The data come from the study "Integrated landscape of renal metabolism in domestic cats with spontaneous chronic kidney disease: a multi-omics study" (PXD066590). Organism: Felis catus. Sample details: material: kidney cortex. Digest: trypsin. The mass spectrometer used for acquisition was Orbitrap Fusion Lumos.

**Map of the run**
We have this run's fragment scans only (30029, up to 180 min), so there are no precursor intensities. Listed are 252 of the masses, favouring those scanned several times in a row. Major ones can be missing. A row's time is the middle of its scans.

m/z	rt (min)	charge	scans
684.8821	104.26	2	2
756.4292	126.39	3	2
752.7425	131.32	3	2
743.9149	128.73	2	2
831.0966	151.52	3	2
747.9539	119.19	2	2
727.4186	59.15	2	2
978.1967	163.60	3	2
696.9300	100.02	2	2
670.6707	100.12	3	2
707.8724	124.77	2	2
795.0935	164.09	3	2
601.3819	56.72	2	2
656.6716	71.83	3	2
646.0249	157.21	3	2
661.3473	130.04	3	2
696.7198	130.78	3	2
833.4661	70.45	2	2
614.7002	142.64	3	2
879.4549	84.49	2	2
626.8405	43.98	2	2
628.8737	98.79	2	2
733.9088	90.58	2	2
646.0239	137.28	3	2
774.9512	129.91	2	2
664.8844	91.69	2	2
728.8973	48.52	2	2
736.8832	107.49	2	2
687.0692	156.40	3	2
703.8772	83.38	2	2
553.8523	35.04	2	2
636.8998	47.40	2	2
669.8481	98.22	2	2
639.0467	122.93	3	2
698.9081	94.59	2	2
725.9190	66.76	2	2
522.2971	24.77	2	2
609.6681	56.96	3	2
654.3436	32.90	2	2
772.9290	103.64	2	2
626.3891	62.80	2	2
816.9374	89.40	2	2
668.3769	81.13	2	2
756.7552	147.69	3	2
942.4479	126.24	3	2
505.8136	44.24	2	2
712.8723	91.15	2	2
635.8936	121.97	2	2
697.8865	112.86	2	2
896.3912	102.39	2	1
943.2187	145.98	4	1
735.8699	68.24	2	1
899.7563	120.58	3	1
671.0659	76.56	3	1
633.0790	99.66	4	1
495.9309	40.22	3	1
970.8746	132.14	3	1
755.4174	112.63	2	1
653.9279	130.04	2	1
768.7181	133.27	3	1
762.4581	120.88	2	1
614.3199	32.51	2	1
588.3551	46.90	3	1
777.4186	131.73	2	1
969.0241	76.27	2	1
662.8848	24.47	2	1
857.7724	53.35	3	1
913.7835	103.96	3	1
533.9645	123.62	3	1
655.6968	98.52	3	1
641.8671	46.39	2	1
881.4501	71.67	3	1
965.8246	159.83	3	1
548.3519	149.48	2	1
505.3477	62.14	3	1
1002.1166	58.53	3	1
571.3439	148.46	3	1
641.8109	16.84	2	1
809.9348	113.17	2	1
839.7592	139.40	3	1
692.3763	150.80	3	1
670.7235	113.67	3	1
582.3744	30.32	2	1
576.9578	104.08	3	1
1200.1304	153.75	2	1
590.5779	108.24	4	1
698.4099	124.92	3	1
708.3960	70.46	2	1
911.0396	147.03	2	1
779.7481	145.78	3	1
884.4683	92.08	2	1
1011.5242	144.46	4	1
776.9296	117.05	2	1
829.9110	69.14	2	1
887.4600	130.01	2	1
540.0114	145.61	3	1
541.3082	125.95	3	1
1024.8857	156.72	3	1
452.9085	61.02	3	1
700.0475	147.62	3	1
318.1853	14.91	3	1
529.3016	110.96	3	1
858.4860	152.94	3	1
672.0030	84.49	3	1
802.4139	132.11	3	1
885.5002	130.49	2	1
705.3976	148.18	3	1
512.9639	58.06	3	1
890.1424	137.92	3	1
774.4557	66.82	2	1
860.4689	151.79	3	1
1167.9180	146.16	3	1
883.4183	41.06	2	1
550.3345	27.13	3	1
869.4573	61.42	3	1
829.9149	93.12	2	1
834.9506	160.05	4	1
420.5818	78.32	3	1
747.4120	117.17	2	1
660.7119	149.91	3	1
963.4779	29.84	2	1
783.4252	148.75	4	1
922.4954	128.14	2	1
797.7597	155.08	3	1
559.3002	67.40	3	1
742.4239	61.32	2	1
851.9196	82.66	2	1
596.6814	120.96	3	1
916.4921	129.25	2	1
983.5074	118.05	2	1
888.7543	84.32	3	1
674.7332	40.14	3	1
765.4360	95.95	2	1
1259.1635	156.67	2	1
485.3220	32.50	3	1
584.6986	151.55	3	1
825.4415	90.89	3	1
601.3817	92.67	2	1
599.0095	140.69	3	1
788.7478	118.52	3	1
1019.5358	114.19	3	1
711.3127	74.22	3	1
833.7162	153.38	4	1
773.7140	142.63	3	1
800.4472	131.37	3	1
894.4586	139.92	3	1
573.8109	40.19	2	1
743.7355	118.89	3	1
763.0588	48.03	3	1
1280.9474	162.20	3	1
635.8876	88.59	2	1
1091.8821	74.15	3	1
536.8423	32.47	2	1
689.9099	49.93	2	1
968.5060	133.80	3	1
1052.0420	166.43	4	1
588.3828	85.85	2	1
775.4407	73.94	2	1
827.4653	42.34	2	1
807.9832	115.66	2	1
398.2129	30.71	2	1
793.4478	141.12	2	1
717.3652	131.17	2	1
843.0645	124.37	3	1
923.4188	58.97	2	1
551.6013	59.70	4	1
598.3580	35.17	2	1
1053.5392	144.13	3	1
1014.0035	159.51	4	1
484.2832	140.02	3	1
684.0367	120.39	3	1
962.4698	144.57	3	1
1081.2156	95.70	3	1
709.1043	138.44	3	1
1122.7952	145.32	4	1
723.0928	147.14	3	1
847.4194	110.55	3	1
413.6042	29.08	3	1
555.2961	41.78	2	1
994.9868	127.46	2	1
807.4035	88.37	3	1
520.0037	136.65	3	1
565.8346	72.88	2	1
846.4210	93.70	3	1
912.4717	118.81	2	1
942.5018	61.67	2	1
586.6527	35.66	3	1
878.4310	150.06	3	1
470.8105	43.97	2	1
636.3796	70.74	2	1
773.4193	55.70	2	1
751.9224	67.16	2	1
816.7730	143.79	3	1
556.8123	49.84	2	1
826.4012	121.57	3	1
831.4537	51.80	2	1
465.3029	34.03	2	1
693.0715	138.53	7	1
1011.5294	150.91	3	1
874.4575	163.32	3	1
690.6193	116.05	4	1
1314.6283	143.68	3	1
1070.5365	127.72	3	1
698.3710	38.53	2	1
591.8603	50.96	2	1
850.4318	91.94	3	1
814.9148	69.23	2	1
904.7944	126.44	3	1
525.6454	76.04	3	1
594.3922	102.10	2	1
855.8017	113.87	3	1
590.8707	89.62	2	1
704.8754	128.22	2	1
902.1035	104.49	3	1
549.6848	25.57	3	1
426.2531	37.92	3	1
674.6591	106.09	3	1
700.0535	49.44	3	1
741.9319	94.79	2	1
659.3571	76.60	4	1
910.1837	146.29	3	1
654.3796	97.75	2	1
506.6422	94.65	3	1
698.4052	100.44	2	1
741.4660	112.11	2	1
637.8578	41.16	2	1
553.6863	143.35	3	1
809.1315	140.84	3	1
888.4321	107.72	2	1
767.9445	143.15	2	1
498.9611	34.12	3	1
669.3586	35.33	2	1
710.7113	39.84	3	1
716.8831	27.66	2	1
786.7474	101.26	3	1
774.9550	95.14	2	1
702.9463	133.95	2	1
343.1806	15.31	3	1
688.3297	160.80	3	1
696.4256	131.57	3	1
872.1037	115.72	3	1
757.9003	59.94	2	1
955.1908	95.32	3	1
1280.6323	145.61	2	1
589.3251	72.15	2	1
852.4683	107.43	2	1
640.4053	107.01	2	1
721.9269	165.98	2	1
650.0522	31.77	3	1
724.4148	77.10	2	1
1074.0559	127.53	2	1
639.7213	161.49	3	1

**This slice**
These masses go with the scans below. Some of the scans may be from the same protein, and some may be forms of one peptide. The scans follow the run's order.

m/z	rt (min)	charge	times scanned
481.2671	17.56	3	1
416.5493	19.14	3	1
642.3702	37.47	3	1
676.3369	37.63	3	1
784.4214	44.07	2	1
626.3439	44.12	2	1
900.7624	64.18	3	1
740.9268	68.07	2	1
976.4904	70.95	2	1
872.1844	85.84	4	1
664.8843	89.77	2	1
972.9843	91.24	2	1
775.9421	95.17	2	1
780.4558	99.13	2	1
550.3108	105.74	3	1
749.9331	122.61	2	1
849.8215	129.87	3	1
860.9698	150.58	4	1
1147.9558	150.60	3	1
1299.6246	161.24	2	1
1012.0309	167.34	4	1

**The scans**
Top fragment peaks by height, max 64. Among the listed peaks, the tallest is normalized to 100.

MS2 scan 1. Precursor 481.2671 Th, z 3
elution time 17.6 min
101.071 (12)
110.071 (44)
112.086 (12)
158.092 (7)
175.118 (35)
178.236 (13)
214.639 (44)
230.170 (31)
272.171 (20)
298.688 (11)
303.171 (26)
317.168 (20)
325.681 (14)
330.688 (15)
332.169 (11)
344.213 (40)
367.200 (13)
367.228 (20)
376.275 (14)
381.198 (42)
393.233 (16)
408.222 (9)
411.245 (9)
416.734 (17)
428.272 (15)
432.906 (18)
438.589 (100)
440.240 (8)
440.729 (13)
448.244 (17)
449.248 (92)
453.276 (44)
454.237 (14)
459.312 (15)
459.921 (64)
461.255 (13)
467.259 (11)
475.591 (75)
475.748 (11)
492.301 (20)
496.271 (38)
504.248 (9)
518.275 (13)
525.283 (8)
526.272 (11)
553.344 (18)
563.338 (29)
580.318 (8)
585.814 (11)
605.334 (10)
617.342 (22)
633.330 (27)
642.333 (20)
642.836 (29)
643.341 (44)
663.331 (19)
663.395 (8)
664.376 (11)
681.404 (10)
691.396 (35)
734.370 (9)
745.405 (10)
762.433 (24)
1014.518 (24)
Peak annotations:
- y1, 175.118
- y2, 272.171
- y3, 428.272
- y3 2+, 214.639
- y8 2+, 475.748
- y9 2+, 525.283
- b1, 393.233
- b2, 492.301
- b3, 563.338
- b4, 691.396
- b5, 762.433
- b7, 1014.518
- b8 2+, 585.814
- y1-NH3, 158.092
- y3-NH3, 411.245
- y4-NH3, 526.272
- y5-NH3, 663.331
- y5-NH3 2+, 332.169
- y6-NH3, 734.370
- b5-NH3, 745.405
- p-NH3 3+, 475.591
- Imm-Q, 101.071
- Imm-H, 110.071
- Imm-R-NH3, 112.086
- whole tag, 230.170
Call: (+229.16)-YVAQAHDRPR
Probability correct: 99%

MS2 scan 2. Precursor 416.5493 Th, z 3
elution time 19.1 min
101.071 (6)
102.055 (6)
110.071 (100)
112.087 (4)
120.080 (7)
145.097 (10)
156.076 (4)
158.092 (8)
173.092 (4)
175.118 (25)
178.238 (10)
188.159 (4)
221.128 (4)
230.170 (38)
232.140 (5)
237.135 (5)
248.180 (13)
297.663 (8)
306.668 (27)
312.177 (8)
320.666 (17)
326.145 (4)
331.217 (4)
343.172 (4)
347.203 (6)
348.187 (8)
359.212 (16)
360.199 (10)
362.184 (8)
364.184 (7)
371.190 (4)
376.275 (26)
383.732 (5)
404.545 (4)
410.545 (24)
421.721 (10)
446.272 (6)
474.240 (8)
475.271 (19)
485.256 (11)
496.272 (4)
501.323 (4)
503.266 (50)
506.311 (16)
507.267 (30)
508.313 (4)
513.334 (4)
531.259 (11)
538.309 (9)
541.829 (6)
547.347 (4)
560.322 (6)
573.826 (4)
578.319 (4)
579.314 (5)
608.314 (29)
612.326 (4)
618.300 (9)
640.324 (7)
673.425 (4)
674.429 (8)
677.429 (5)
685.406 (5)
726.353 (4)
Peak annotations:
- y1, 175.118
- y2, 232.140
- y3, 360.199
- y4, 507.267
- y5, 608.314
- b1, 359.212
- b3, 503.266
- b4, 640.324
- b4 2+, 320.666
- b5 2+, 371.190
- y1-NH3, 158.092
- y3-NH3, 343.172
- y6-H2O 2+, 364.184
- b3-H2O, 485.256
- b5-H2O 2+, 362.184
- a1, 331.217
- a3, 475.271
- a4, 612.326
- p-H2O 3+, 410.545
- internal-SHT, 326.145
- Imm-Q, 101.071
- Imm-E, 102.055
- Imm-H, 110.071
- Imm-R-NH3, 112.087
- Imm-F, 120.080
- whole tag, 230.170
Call: (+229.16)-EGSHTFQGR
Probability correct: 99%

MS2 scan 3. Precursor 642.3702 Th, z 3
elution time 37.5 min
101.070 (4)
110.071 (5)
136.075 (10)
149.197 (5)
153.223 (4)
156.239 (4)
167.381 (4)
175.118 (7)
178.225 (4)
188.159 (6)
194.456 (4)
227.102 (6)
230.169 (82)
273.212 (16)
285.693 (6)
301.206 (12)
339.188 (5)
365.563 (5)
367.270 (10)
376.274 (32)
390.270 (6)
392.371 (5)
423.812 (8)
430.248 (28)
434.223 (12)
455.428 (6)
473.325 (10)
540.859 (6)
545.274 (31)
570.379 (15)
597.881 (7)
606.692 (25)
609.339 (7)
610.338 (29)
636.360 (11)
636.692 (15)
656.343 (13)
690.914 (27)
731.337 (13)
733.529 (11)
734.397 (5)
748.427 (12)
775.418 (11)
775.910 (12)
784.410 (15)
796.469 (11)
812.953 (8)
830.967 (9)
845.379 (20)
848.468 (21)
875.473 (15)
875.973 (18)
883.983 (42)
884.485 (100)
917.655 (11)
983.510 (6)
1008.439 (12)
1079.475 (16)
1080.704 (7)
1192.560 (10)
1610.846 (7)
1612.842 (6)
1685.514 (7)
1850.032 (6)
Peak annotations:
- y1, 376.274
- y2, 733.529
- y2 2+, 367.270
- y3 2+, 423.812
- y4, 917.655
- y5, 1080.704
- y5 2+, 540.859
- y6 2+, 597.881
- y8 2+, 690.914
- y9 2+, 748.427
- y10 2+, 812.953
- b1, 301.206
- b2, 430.248
- b3, 545.274
- b5, 731.337
- b6, 845.379
- b7, 1008.439
- b8, 1079.475
- b9, 1192.560
- b10 2+, 775.418
- a1, 273.212
- p-H2O 3+, 636.360
- p-NH3 3+, 636.692
- Imm-Y, 136.075
- whole tag, 230.169
Call: (+229.16)-AEDGENYAIK(+229.16)K(+229.16)
Probability correct: 99%

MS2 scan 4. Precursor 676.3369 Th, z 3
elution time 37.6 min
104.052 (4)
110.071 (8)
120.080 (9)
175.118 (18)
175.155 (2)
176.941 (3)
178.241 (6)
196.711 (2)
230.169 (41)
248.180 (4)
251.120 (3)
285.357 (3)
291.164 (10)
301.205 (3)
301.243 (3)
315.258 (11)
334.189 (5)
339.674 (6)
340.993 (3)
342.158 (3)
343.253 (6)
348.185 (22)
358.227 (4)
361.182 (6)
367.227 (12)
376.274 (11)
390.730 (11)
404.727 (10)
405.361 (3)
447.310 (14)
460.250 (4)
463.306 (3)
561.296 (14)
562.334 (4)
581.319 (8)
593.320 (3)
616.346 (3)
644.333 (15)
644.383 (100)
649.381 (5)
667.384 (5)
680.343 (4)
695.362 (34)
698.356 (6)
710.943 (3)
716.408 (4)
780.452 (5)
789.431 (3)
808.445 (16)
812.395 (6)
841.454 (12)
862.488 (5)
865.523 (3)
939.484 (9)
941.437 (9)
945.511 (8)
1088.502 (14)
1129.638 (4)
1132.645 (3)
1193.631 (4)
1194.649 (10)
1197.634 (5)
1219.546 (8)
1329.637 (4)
Peak annotations:
- y1, 175.118
- y3, 361.182
- y4, 460.250
- y5, 561.296
- y6, 698.356
- y7, 812.395
- y8, 941.437
- y9, 1088.502
- y10, 1219.546
- b1, 367.227
- b3, 581.319
- b3 2+, 291.164
- b4, 695.362
- b4 2+, 348.185
- b5, 808.445
- b5 2+, 404.727
- b6, 939.484
- b9, 1329.637
- y6-H2O, 680.343
- b4-NH3 2+, 339.674
- a5, 780.452
- Imm-M, 104.052
- Imm-H, 110.071
- Imm-F, 120.080
- whole tag, 230.169
Call: (+229.16)-HVDNIMFENHTVADR
Probability correct: 99%

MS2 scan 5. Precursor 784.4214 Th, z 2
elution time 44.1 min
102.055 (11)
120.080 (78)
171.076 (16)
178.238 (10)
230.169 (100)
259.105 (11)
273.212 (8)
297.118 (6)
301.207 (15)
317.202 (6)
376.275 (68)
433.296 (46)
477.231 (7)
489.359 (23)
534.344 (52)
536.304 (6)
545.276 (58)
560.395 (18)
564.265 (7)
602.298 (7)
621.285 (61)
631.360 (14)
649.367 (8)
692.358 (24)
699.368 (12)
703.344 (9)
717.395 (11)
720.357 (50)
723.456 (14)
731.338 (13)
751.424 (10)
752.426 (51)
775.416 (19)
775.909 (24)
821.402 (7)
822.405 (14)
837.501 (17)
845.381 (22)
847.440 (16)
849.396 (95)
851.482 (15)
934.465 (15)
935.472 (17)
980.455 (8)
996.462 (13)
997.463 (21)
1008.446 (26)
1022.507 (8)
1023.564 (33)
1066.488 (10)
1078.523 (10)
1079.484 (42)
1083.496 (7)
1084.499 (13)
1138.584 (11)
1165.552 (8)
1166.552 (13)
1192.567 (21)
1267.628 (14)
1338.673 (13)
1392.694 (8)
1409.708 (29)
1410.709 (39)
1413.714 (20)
Compared with scan 3, the neutral mass is about 357.26 Da lighter. Recurring here: scan 3's b1, b3, b5, b6, b7, b8, b9 and y1. Moved by the same mass: scan 3's y4 to 560.395 (y3 here), y5 to 723.456 (y4 here).
Peak annotations:
- y1, 376.275
- y2, 489.359
- y3, 560.395
- y4, 723.456
- y5, 837.501
- y7, 1023.564
- y8, 1138.584
- y9, 1267.628
- b1, 301.207
- b3, 545.276
- b4, 602.298
- b5, 731.338
- b6, 845.381
- b7, 1008.446
- b8, 1079.484
- b9, 1192.567
- a1, 273.212
- a5, 703.344
- a7, 980.455
- p-H2O 2+, 775.416
- p-NH3 2+, 775.909
- Imm-E, 102.055
- whole tag, 230.169
Call: (+229.16)-AEDGENYAIK(+229.16)
Probability correct: 99%

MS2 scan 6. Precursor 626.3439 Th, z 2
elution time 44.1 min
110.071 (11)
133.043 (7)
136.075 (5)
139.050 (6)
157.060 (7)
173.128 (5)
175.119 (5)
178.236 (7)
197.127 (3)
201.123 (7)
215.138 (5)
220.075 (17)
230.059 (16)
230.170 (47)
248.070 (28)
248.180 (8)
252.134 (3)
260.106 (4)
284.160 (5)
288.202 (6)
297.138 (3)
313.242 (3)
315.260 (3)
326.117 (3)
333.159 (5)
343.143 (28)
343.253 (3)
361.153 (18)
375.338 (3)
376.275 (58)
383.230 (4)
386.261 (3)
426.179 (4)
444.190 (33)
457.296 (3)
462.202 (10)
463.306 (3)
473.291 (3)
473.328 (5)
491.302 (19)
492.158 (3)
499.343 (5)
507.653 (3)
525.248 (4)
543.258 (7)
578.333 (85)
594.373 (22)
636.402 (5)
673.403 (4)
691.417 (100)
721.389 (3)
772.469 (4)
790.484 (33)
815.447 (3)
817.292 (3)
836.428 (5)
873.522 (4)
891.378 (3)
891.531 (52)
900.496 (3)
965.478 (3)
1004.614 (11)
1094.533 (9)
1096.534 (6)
Peak annotations:
- y1, 376.275
- y2, 491.302
- y3, 578.333
- y4, 691.417
- y5, 790.484
- y6, 891.531
- y7, 1004.614
- b2, 248.070
- b3, 361.153
- b4, 462.202
- y2-H2O, 473.291
- y4-H2O, 673.403
- y5-H2O, 772.469
- y6-H2O, 873.522
- b2-H2O, 230.059
- b3-H2O, 343.143
- b4-H2O, 444.190
- b5-H2O, 543.258
- a1, 133.043
- a2, 220.075
- a3, 333.159
- internal-SI-CO, 173.128
- internal-IT-H2O, 197.127
- internal-SI, 201.123
- internal-IT, 215.138
- whole tag, 230.170
Call: C(+57.02)SITVISDK(+229.16)
Probability correct: 99%

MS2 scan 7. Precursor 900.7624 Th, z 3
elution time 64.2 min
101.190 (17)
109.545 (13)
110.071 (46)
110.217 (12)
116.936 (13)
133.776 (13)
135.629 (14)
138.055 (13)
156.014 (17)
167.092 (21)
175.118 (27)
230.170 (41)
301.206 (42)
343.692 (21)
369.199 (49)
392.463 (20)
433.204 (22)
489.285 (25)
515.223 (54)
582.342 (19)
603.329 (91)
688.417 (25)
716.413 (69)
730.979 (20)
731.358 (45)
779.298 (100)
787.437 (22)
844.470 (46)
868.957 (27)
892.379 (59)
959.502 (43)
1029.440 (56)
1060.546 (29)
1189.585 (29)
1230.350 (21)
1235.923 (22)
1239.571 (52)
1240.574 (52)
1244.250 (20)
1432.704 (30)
Peak annotations:
- y1, 175.118
- y3, 433.204
- y6, 779.298
- y7, 892.379
- y8, 1029.440
- y8 2+, 515.223
- y10, 1239.571
- b1, 301.206
- b3, 489.285
- b4, 603.329
- b5, 716.413
- b6, 844.470
- b7, 959.502
- b8, 1060.546
- b9, 1189.585
- a5, 688.417
- Imm-H, 110.071
- whole tag, 230.170
- y10 iso1, 1240.574
Call: (+229.16)-ASTNIQDTEGNTPLHLAC(+57.02)DEER
Probability correct: 99%

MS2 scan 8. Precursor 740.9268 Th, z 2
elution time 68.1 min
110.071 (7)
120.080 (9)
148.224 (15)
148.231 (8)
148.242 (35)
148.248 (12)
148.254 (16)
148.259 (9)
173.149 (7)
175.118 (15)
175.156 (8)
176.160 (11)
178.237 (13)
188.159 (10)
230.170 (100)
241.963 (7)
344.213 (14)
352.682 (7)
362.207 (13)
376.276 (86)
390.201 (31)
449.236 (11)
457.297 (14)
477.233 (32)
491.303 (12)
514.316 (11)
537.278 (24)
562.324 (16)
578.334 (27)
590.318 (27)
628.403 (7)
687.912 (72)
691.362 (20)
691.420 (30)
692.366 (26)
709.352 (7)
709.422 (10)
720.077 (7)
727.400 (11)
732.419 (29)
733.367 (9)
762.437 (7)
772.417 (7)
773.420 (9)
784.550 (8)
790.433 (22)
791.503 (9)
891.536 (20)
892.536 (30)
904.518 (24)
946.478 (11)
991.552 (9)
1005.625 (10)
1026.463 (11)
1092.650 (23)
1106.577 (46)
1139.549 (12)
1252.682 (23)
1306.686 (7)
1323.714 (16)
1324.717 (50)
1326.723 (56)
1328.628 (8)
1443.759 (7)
Relative to scan 6, the neutral mass is about 229.17 Da heavier. Recurring here: that scan's y1, y2, y3, y4 and y6. Moved by the same mass: that scan's b2 to 477.233, b3 to 590.318, b4 to 691.362.
Peak annotations:
- y1, 376.276
- y2, 491.303
- y3, 578.334
- y4, 691.420
- y6, 891.536
- b1, 390.201
- b2, 477.233
- b3, 590.318
- b4, 691.362
- b5, 790.433
- b5-H2O, 772.417
- a1, 362.207
- a2, 449.236
- a3, 562.324
- a5, 762.437
- p-NH3 2+, 732.419
- whole tag, 230.170
Call: (+229.16)-C(+57.02)SITVISDK(+229.16)
Probability correct: 99%
Another precursor seems to contribute: (+229.16)-NLGPYGDTFNR (2+, m/z 741.88): y1 175.118, b2 457.297, b3 514.316, y4 537.278, b7 946.478, y9 1026.463, y10 1139.549

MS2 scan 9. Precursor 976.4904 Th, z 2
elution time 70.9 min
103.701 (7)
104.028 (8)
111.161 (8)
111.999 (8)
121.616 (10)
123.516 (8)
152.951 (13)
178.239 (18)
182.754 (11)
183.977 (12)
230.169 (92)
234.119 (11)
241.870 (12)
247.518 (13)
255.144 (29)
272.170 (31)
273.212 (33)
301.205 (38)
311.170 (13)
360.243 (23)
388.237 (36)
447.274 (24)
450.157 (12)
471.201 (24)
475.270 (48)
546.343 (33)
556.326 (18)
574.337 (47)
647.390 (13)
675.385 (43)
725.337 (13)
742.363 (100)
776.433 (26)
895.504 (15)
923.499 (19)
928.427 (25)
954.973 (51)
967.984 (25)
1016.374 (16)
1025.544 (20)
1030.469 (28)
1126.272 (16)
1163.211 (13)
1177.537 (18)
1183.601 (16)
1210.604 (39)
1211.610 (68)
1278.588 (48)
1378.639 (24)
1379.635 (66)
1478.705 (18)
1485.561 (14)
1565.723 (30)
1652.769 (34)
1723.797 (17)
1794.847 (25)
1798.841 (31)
Peak annotations:
- y2, 272.170
- y6, 742.363
- y8, 928.427
- y12, 1378.639
- b1, 301.205
- b2, 388.237
- b3, 475.270
- b4, 574.337
- b5, 675.385
- b6, 776.433
- b7, 923.499
- b10, 1210.604
- y2-NH3, 255.144
- y6-NH3, 725.337
- b4-H2O, 556.326
- a1, 273.212
- a2, 360.243
- a3, 447.274
- a4, 546.343
- a5, 647.390
- a7, 895.504
- internal-PNV, 311.170
- internal-PNVC(+57.02), 471.201
- whole tag, 230.169
Call: (+229.16)-ASSVTTFTGEPNVC(+57.02)PR
Probability correct: 99%

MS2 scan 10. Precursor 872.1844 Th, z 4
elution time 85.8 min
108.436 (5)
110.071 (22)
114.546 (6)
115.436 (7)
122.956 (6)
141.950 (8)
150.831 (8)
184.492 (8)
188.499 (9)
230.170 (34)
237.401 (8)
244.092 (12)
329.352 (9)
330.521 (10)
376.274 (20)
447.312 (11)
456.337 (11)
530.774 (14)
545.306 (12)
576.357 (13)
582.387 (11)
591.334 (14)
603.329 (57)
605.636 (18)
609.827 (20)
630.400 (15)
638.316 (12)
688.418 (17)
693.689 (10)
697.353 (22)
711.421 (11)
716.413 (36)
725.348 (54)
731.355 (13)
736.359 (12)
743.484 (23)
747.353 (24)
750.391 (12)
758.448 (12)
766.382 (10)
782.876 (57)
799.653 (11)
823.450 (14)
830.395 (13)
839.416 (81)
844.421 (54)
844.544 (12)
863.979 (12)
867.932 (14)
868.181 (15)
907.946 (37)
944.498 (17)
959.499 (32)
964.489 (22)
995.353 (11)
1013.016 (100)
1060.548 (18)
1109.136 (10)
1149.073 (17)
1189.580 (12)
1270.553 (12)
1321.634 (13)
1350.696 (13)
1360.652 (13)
Compared with scan 7, the neutral mass is about 785.44 Da heavier. Shared peaks include scan 7's b4, b5, b7, b8 and b9. Shifted by that mass, divided by the ion's charge: scan 7's y8 2+ to 907.946 (y13 2+ here).
Peak annotations:
- y1, 376.274
- y2, 447.312
- y3, 576.357
- y7 2+, 545.306
- y8 2+, 609.827
- y10 2+, 747.353
- y11 2+, 782.876
- y12 2+, 839.416
- y13 2+, 907.946
- y13 3+, 605.636
- y14 2+, 964.489
- y15 2+, 1013.016
- y18 2+, 1149.073
- y18 3+, 766.382
- y21 2+, 1321.634
- b4, 603.329
- b5, 716.413
- b7, 959.499
- b8, 1060.548
- b9, 1189.580
- b11, 1360.652
- a5, 688.418
- p-NH3 4+, 867.932
- internal-QD, 244.092
- Imm-H, 110.071
- whole tag, 230.170
- p-NH3 4+ iso1, 868.181
Call: (+229.16)-ASTNIQDTEGNTPLHLAC(+57.02)DEERVEEAK(+229.16)
Probability correct: 99%

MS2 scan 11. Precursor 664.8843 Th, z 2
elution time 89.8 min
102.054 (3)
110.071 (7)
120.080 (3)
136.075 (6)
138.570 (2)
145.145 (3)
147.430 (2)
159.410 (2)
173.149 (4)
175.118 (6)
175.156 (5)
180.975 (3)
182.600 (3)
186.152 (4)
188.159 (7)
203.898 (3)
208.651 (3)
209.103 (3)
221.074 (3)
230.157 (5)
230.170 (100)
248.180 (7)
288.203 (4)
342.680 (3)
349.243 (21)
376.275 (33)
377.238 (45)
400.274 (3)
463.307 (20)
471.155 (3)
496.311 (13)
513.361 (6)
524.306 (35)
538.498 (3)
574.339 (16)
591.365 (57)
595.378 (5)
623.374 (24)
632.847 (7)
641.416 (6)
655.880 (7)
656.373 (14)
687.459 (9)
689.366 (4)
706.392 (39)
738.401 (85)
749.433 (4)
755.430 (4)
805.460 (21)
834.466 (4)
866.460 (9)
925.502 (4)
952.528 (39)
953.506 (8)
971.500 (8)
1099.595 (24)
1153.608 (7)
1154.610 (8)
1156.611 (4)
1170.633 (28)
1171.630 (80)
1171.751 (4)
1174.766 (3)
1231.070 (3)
Peak annotations:
- y1, 376.275
- y2, 463.307
- y3, 591.365
- y4, 706.392
- y5, 805.460
- y6, 952.528
- b1, 377.238
- b2, 524.306
- b3, 623.374
- b4, 738.401
- b5, 866.460
- y3-NH3, 574.339
- y4-NH3, 689.366
- a1, 349.243
- a2, 496.311
- a3, 595.378
- p-H2O 2+, 655.880
- p-NH3 2+, 656.373
- Imm-F, 120.080
- whole tag, 230.170
Call: (+229.16)-FFVDQSK(+229.16)
Probability correct: 99%

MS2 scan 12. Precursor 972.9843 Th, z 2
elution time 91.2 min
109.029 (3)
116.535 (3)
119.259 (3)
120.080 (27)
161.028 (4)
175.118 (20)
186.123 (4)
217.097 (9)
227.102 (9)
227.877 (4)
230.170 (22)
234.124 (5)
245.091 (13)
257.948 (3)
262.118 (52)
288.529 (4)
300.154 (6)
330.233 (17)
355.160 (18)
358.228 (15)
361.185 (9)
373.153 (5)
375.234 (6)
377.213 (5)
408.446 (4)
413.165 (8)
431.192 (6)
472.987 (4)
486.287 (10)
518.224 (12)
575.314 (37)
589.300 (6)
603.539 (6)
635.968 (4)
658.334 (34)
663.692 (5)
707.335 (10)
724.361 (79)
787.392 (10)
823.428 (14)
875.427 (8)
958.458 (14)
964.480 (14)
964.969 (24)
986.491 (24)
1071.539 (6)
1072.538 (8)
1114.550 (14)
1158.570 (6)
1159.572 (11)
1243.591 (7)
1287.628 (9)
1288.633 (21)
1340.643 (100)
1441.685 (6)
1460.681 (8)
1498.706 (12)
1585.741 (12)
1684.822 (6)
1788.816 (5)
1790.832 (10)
Peak annotations:
- y1, 175.118
- y3, 375.234
- y5, 575.314
- y7, 787.392
- y11, 1287.628
- b1, 358.228
- b2, 486.287
- b4, 658.334
- b6, 958.458
- b7, 1071.539
- b8, 1158.570
- b11, 1441.685
- a1, 330.233
- internal-PDAE, 413.165
- whole tag, 230.170
- b7 iso1, 1072.538
Call: (+229.16)-QQGDWNLSPDAEISR
Probability correct: 99%

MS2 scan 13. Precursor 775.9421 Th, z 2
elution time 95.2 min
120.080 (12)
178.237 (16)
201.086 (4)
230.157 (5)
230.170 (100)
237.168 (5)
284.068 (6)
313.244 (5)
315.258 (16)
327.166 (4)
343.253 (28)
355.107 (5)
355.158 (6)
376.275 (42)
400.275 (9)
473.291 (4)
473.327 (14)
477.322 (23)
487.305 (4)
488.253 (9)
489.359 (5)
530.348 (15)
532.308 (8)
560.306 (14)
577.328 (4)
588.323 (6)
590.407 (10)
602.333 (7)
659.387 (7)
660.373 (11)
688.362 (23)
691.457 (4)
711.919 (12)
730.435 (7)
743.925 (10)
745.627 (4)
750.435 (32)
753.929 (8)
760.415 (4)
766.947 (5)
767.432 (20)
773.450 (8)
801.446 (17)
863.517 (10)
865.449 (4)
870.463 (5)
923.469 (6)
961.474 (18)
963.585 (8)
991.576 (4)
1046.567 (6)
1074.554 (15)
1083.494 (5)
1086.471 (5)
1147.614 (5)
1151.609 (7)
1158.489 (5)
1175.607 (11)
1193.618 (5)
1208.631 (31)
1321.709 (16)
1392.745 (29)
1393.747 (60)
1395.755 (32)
Peak annotations:
- y1, 376.275
- y2, 477.322
- y3, 590.407
- y4, 750.435
- y5, 863.517
- y6, 991.576
- y7, 1151.609
- y8, 1208.631
- b1, 343.253
- b2, 400.275
- b3, 560.306
- b4, 688.362
- b5, 801.446
- b6, 961.474
- b7, 1074.554
- b8, 1175.607
- a1, 315.258
- a3, 532.308
- a5, 773.450
- a7, 1046.567
- a8, 1147.614
- p-NH3 2+, 767.432
- internal-IC(+57.02)LT, 488.253
- whole tag, 230.170
Call: (+229.16)-LGC(+57.02)QIC(+57.02)LTK(+229.16)
Probability correct: 99%

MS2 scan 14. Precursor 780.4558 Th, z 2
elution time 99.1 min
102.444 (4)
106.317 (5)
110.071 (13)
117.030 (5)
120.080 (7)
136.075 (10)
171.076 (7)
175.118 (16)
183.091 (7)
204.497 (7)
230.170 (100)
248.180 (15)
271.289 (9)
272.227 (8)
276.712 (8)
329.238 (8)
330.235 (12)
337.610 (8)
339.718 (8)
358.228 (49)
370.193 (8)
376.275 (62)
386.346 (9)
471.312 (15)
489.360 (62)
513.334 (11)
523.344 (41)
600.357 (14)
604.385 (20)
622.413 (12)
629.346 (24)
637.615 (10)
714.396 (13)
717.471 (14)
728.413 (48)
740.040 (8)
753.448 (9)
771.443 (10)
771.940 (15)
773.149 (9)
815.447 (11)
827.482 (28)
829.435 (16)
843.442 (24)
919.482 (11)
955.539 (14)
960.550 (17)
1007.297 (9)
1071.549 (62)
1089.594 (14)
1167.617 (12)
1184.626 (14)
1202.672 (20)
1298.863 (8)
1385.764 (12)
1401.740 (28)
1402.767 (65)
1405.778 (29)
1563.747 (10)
Peak annotations:
- y1, 376.275
- y2, 489.360
- y3, 604.385
- y4, 717.471
- y6, 960.550
- y7, 1089.594
- y8, 1202.672
- b1, 358.228
- b2, 471.312
- b3, 600.357
- b4, 714.396
- b5, 843.442
- b7, 1071.549
- b8, 1184.626
- b8-NH3, 1167.617
- a1, 330.235
- a5, 815.447
- p-H2O 2+, 771.443
- p-NH3 2+, 771.940
- whole tag, 230.170
Call: (+229.16)-QLENELDLK(+229.16)
Probability correct: 99%
Another precursor seems to contribute: (+229.16)-VNGEVVQSSNTNQMVFK(+229.16) (3+, m/z 780.42): y2 523.344, y3 622.413, b4 629.346, b5 728.413, y4 753.448, b6 827.482, b7 955.539

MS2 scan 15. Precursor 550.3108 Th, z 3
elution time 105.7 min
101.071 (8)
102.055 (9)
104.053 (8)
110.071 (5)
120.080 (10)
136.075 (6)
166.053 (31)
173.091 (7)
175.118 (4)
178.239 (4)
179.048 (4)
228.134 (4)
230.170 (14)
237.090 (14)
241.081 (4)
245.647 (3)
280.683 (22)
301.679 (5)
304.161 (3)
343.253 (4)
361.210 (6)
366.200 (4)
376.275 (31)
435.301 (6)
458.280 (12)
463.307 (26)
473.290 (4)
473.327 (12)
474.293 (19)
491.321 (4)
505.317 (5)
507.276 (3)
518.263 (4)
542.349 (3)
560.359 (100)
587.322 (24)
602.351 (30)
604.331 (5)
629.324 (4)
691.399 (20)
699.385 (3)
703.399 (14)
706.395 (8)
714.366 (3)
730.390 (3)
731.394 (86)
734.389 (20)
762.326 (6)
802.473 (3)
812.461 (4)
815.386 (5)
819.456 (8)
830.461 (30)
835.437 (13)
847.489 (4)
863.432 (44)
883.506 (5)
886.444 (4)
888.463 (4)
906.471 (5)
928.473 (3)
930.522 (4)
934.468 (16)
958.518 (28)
Peak annotations:
- y1, 376.275
- y2, 463.307
- y3, 560.359
- y3 2+, 280.683
- y4, 691.399
- y5, 819.456
- b1, 361.210
- b2, 474.293
- b3, 602.351
- b4, 731.394
- b5, 830.461
- b6, 958.518
- y3-H2O, 542.349
- b4-NH3, 714.366
- a4, 703.399
- a6, 930.522
- internal-VQ, 228.134
- Imm-Q, 101.071
- Imm-E, 102.055
- Imm-M, 104.053
- whole tag, 230.170
Call: (+229.16)-MLQEVQMPSK(+229.16)
Probability correct: 99%

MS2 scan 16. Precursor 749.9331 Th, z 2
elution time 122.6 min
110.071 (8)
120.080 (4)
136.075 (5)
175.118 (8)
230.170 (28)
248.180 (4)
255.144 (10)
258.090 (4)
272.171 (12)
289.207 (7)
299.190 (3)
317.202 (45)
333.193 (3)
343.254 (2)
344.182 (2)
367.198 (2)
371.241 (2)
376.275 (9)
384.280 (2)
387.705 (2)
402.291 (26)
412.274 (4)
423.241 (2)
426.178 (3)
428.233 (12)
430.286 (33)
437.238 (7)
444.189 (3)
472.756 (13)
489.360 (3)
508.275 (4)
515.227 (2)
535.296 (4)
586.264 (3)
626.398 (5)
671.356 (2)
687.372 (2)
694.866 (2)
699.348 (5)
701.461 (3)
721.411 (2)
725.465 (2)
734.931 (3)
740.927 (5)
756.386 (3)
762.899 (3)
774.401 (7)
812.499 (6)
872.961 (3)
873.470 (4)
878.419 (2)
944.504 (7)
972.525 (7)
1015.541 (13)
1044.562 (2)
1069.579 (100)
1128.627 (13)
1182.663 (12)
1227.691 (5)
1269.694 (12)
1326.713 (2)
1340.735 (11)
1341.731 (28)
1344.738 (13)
Peak annotations:
- y1, 175.118
- y2, 272.171
- y3, 371.241
- y6, 626.398
- y7, 725.465
- y8, 812.499
- y9, 972.525
- y10, 1069.579
- y10 2+, 535.296
- y11, 1182.663
- b1, 317.202
- b2, 430.286
- b4, 687.372
- b5, 774.401
- b6, 873.470
- b7, 944.504
- b8, 1015.541
- b9, 1128.627
- b10, 1227.691
- y2-NH3, 255.144
- b2-H2O, 412.274
- b5-H2O, 756.386
- a1, 289.207
- a2, 402.291
- p-H2O 2+, 740.927
- internal-PC(+57.02), 258.090
- internal-PC(+57.02)SV, 444.189
- internal-PC(+57.02)SVA, 515.227
- internal-PC(+57.02)SVAA, 586.264
- whole tag, 230.170
Call: (+229.16)-SIPC(+57.02)SVAALVPR
Probability correct: 99%

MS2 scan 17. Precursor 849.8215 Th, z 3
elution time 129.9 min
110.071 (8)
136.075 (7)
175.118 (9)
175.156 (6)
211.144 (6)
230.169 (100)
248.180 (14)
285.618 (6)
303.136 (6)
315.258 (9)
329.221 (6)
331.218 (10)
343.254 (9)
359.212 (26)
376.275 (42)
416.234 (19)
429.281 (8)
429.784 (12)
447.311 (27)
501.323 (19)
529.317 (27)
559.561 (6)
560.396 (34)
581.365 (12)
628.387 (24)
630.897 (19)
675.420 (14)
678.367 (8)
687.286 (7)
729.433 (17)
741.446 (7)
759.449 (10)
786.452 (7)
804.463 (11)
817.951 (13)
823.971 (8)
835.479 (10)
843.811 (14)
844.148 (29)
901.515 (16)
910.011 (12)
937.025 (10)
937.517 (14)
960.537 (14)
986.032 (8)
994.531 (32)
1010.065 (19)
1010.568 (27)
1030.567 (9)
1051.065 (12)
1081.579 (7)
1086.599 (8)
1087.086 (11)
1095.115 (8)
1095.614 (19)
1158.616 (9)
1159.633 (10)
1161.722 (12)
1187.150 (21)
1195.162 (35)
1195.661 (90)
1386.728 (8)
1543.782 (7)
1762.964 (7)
Peak annotations:
- y1, 376.275
- y2, 447.311
- y3, 560.396
- y4, 675.420
- y5, 804.463
- y6, 1161.722
- y6 2+, 581.365
- y7 2+, 630.897
- y9 2+, 759.449
- y10 2+, 823.971
- y12 2+, 910.011
- y13 2+, 960.537
- y14 2+, 1010.065
- y16 2+, 1095.115
- b1, 359.212
- b2, 416.234
- b3, 529.317
- b4, 628.387
- b5, 729.433
- b7, 901.515
- b8, 1030.567
- b9, 1158.616
- b11, 1386.728
- b13 2+, 937.025
- b14 2+, 994.531
- b15 2+, 1051.065
- b16 2+, 1086.599
- y5-H2O, 786.452
- a1, 331.218
- a3, 501.323
- p-H2O 3+, 843.811
- p-NH3 3+, 844.148
- whole tag, 230.169
- y14 2+ iso1, 1010.568
- y16 2+ iso1, 1095.614
Call: (+229.16)-EGIVTTAEQEVK(+229.16)EDIAK(+229.16)
Probability correct: 99%

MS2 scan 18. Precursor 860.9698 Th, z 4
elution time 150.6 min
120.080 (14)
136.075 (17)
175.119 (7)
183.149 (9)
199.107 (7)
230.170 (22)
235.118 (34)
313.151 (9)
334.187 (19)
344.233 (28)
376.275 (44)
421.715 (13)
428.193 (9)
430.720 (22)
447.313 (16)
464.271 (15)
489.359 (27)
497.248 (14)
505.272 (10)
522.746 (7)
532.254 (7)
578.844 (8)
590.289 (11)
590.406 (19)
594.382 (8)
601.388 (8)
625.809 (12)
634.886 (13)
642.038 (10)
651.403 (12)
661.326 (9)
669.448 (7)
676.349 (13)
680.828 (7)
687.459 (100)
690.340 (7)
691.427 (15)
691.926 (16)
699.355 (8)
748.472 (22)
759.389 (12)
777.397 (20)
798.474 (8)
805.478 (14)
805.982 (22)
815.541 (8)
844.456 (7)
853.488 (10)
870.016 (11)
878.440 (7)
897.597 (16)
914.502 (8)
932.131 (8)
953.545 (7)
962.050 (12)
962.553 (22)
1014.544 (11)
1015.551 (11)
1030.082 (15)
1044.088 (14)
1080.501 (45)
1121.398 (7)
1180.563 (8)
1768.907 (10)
Peak annotations:
- y1, 376.275
- y2, 489.359
- y3, 590.406
- y4, 687.459
- y4 2+, 344.233
- y6, 897.597
- y13 2+, 853.488
- b2, 464.271
- b4, 676.349
- b5, 777.397
- b6, 878.440
- b8, 1080.501
- y4-H2O, 669.448
- b5-H2O, 759.389
- internal-TP, 199.107
- internal-PH, 235.118
- internal-PNT, 313.151
- internal-PHV, 334.187
- internal-PHVY, 497.248
- Imm-F, 120.080
- Imm-Y, 136.075
- whole tag, 230.170
Call: (+229.16)-FSPDTTSDVAAGMLIPHVYPNTPIPTLK(+229.16)
Probability correct: 90%

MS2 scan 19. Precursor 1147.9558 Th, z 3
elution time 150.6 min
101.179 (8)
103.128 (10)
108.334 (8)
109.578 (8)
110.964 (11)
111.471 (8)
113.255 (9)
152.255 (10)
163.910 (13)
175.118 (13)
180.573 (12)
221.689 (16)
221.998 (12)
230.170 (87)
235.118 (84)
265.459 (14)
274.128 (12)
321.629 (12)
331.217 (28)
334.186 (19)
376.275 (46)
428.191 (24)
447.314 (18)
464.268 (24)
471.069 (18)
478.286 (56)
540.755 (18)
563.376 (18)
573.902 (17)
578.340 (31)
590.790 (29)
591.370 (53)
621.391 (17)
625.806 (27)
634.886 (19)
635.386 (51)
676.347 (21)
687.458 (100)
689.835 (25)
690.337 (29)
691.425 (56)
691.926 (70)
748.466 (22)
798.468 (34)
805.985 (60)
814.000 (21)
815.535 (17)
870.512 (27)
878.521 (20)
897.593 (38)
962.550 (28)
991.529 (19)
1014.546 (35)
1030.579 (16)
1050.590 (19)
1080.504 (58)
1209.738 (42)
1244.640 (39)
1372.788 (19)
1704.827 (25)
Peak annotations:
- y1, 376.275
- y4, 687.458
- y6, 897.593
- y9, 1209.738
- y10, 1372.788
- b2, 464.268
- b4, 676.347
- b8, 1080.504
- internal-PHV, 334.186
- whole tag, 230.170
Call: (+229.16)-FSPDTTSDVAAGMLIPHVYPNTPIPTLK(+229.16) isolated at M+1
Probability correct: 90%

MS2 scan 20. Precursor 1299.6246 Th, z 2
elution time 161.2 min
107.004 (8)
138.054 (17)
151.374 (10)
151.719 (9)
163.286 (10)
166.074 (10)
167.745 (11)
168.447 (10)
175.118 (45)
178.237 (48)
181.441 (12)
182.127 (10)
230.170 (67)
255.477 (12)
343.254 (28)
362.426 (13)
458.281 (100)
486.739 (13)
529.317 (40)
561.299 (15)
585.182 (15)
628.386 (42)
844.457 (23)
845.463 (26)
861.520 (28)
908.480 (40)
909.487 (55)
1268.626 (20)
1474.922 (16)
Peak annotations:
- y1, 175.118
- y5, 561.299
- y8, 908.480
- b1, 343.254
- b2, 458.281
- b3, 529.317
- b4, 628.386
- b6, 844.457
- whole tag, 230.170
Call: (+229.16)-LDAVTDEENDMLDLAYGLTDR
Probability correct: 90%

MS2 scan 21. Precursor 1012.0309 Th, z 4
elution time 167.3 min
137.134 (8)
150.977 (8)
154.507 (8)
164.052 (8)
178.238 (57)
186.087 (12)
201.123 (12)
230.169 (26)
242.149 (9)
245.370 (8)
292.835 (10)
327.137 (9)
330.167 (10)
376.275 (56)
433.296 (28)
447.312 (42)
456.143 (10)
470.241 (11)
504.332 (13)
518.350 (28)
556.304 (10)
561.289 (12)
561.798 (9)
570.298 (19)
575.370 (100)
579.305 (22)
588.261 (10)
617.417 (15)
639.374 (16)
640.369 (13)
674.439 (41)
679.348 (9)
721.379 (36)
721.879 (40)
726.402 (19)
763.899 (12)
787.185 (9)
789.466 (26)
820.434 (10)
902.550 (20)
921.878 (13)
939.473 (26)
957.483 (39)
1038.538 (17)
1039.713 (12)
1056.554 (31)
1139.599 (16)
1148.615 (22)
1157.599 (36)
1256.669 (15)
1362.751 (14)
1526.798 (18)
Peak annotations:
- y1, 376.275
- y2, 447.312
- y3, 518.350
- y4, 575.370
- y5, 674.439
- y6, 789.466
- y7, 902.550
- y9, 1148.615
- y11, 1362.751
- b3, 639.374
- b4, 726.402
- b7, 957.483
- b8, 1056.554
- b9, 1157.599
- b10, 1256.669
- b7-H2O, 939.473
- b8-H2O, 1038.538
- b9-H2O, 1139.599
- internal-NA, 186.087
- internal-VT, 201.123
- internal-QL, 242.149
- internal-TLD, 330.167
- whole tag, 230.169
Call: (+229.16)-YFVSSGSVTVNADSSVQLLAEEAVTLDMLDVGAAK(+229.16)
Probability correct: 90%

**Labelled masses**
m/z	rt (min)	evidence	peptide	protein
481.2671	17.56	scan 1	(+229.16)-YVAQAHDRPR	TRAP1
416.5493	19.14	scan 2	(+229.16)-EGSHTFQGR	AZGP1
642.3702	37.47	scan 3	(+229.16)-AEDGENYAIK(+229.16)K(+229.16)	TBCA
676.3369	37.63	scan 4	(+229.16)-HVDNIMFENHTVADR	NPLOC4
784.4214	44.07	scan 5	(+229.16)-AEDGENYAIK(+229.16)	TBCA
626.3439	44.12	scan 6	C(+57.02)SITVISDK(+229.16)	DDO
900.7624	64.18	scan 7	(+229.16)-ASTNIQDTEGNTPLHLAC(+57.02)DEER	PSMD10
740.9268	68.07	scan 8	(+229.16)-C(+57.02)SITVISDK(+229.16)	DDO
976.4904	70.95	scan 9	(+229.16)-ASSVTTFTGEPNVC(+57.02)PR	CRIP2
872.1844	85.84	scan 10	(+229.16)-ASTNIQDTEGNTPLHLAC(+57.02)DEERVEEAK(+229.16)	PSMD10
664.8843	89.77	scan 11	(+229.16)-FFVDQSK(+229.16)	TRAP1
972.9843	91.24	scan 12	(+229.16)-QQGDWNLSPDAEISR	DDO
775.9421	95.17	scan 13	(+229.16)-LGC(+57.02)QIC(+57.02)LTK(+229.16)	FDX1
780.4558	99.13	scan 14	(+229.16)-QLENELDLK(+229.16)	GOSR1
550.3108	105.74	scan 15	(+229.16)-MLQEVQMPSK(+229.16)	DPP4
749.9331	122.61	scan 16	(+229.16)-SIPC(+57.02)SVAALVPR	OXSM
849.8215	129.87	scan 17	(+229.16)-EGIVTTAEQEVK(+229.16)EDIAK(+229.16)	TRAP1
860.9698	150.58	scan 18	(+229.16)-FSPDTTSDVAAGMLIPHVYPNTPIPTLK(+229.16)	DDO
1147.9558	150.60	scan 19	(+229.16)-FSPDTTSDVAAGMLIPHVYPNTPIPTLK(+229.16) isolated at M+1	DDO
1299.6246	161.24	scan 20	(+229.16)-LDAVTDEENDMLDLAYGLTDR	FDX1
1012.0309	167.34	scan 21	(+229.16)-YFVSSGSVTVNADSSVQLLAEEAVTLDMLDVGAAK(+229.16)	ATP5F1D

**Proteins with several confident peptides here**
- Scans 1, 11 and 17: 3 peptides of Histidine kinase/HSP90-like ATPase domain-containing protein (TRAP1, A0ABI7WSF0). These scans cover residues 331-340, 439-445 and 464-480 of its 718 residues.
- Scans 3 and 5: 2 peptides of Tubulin-specific chaperone A (TBCA, A0ABI7YUD5). These scans cover residues 42-52 of its 108 residues.
- Scans 6, 8, 12, 18 and 19: 3 peptides of D-aspartate oxidase (DDO, A0ABI7VYI5). These scans cover residues 62-98 and 271-285 of its 375 residues.
- Scans 7 and 10: 2 peptides of Proteasome 26S subunit, non-ATPase 10 (PSMD10, A0ABI7XHB5). These scans cover residues 163-189 of its 226 residues.
- Scans 13 and 20: 2 peptides of Adrenal ferredoxin (FDX1, A0ABI7XKX0). These scans cover residues 148-168 and 171-179 of its 205 residues.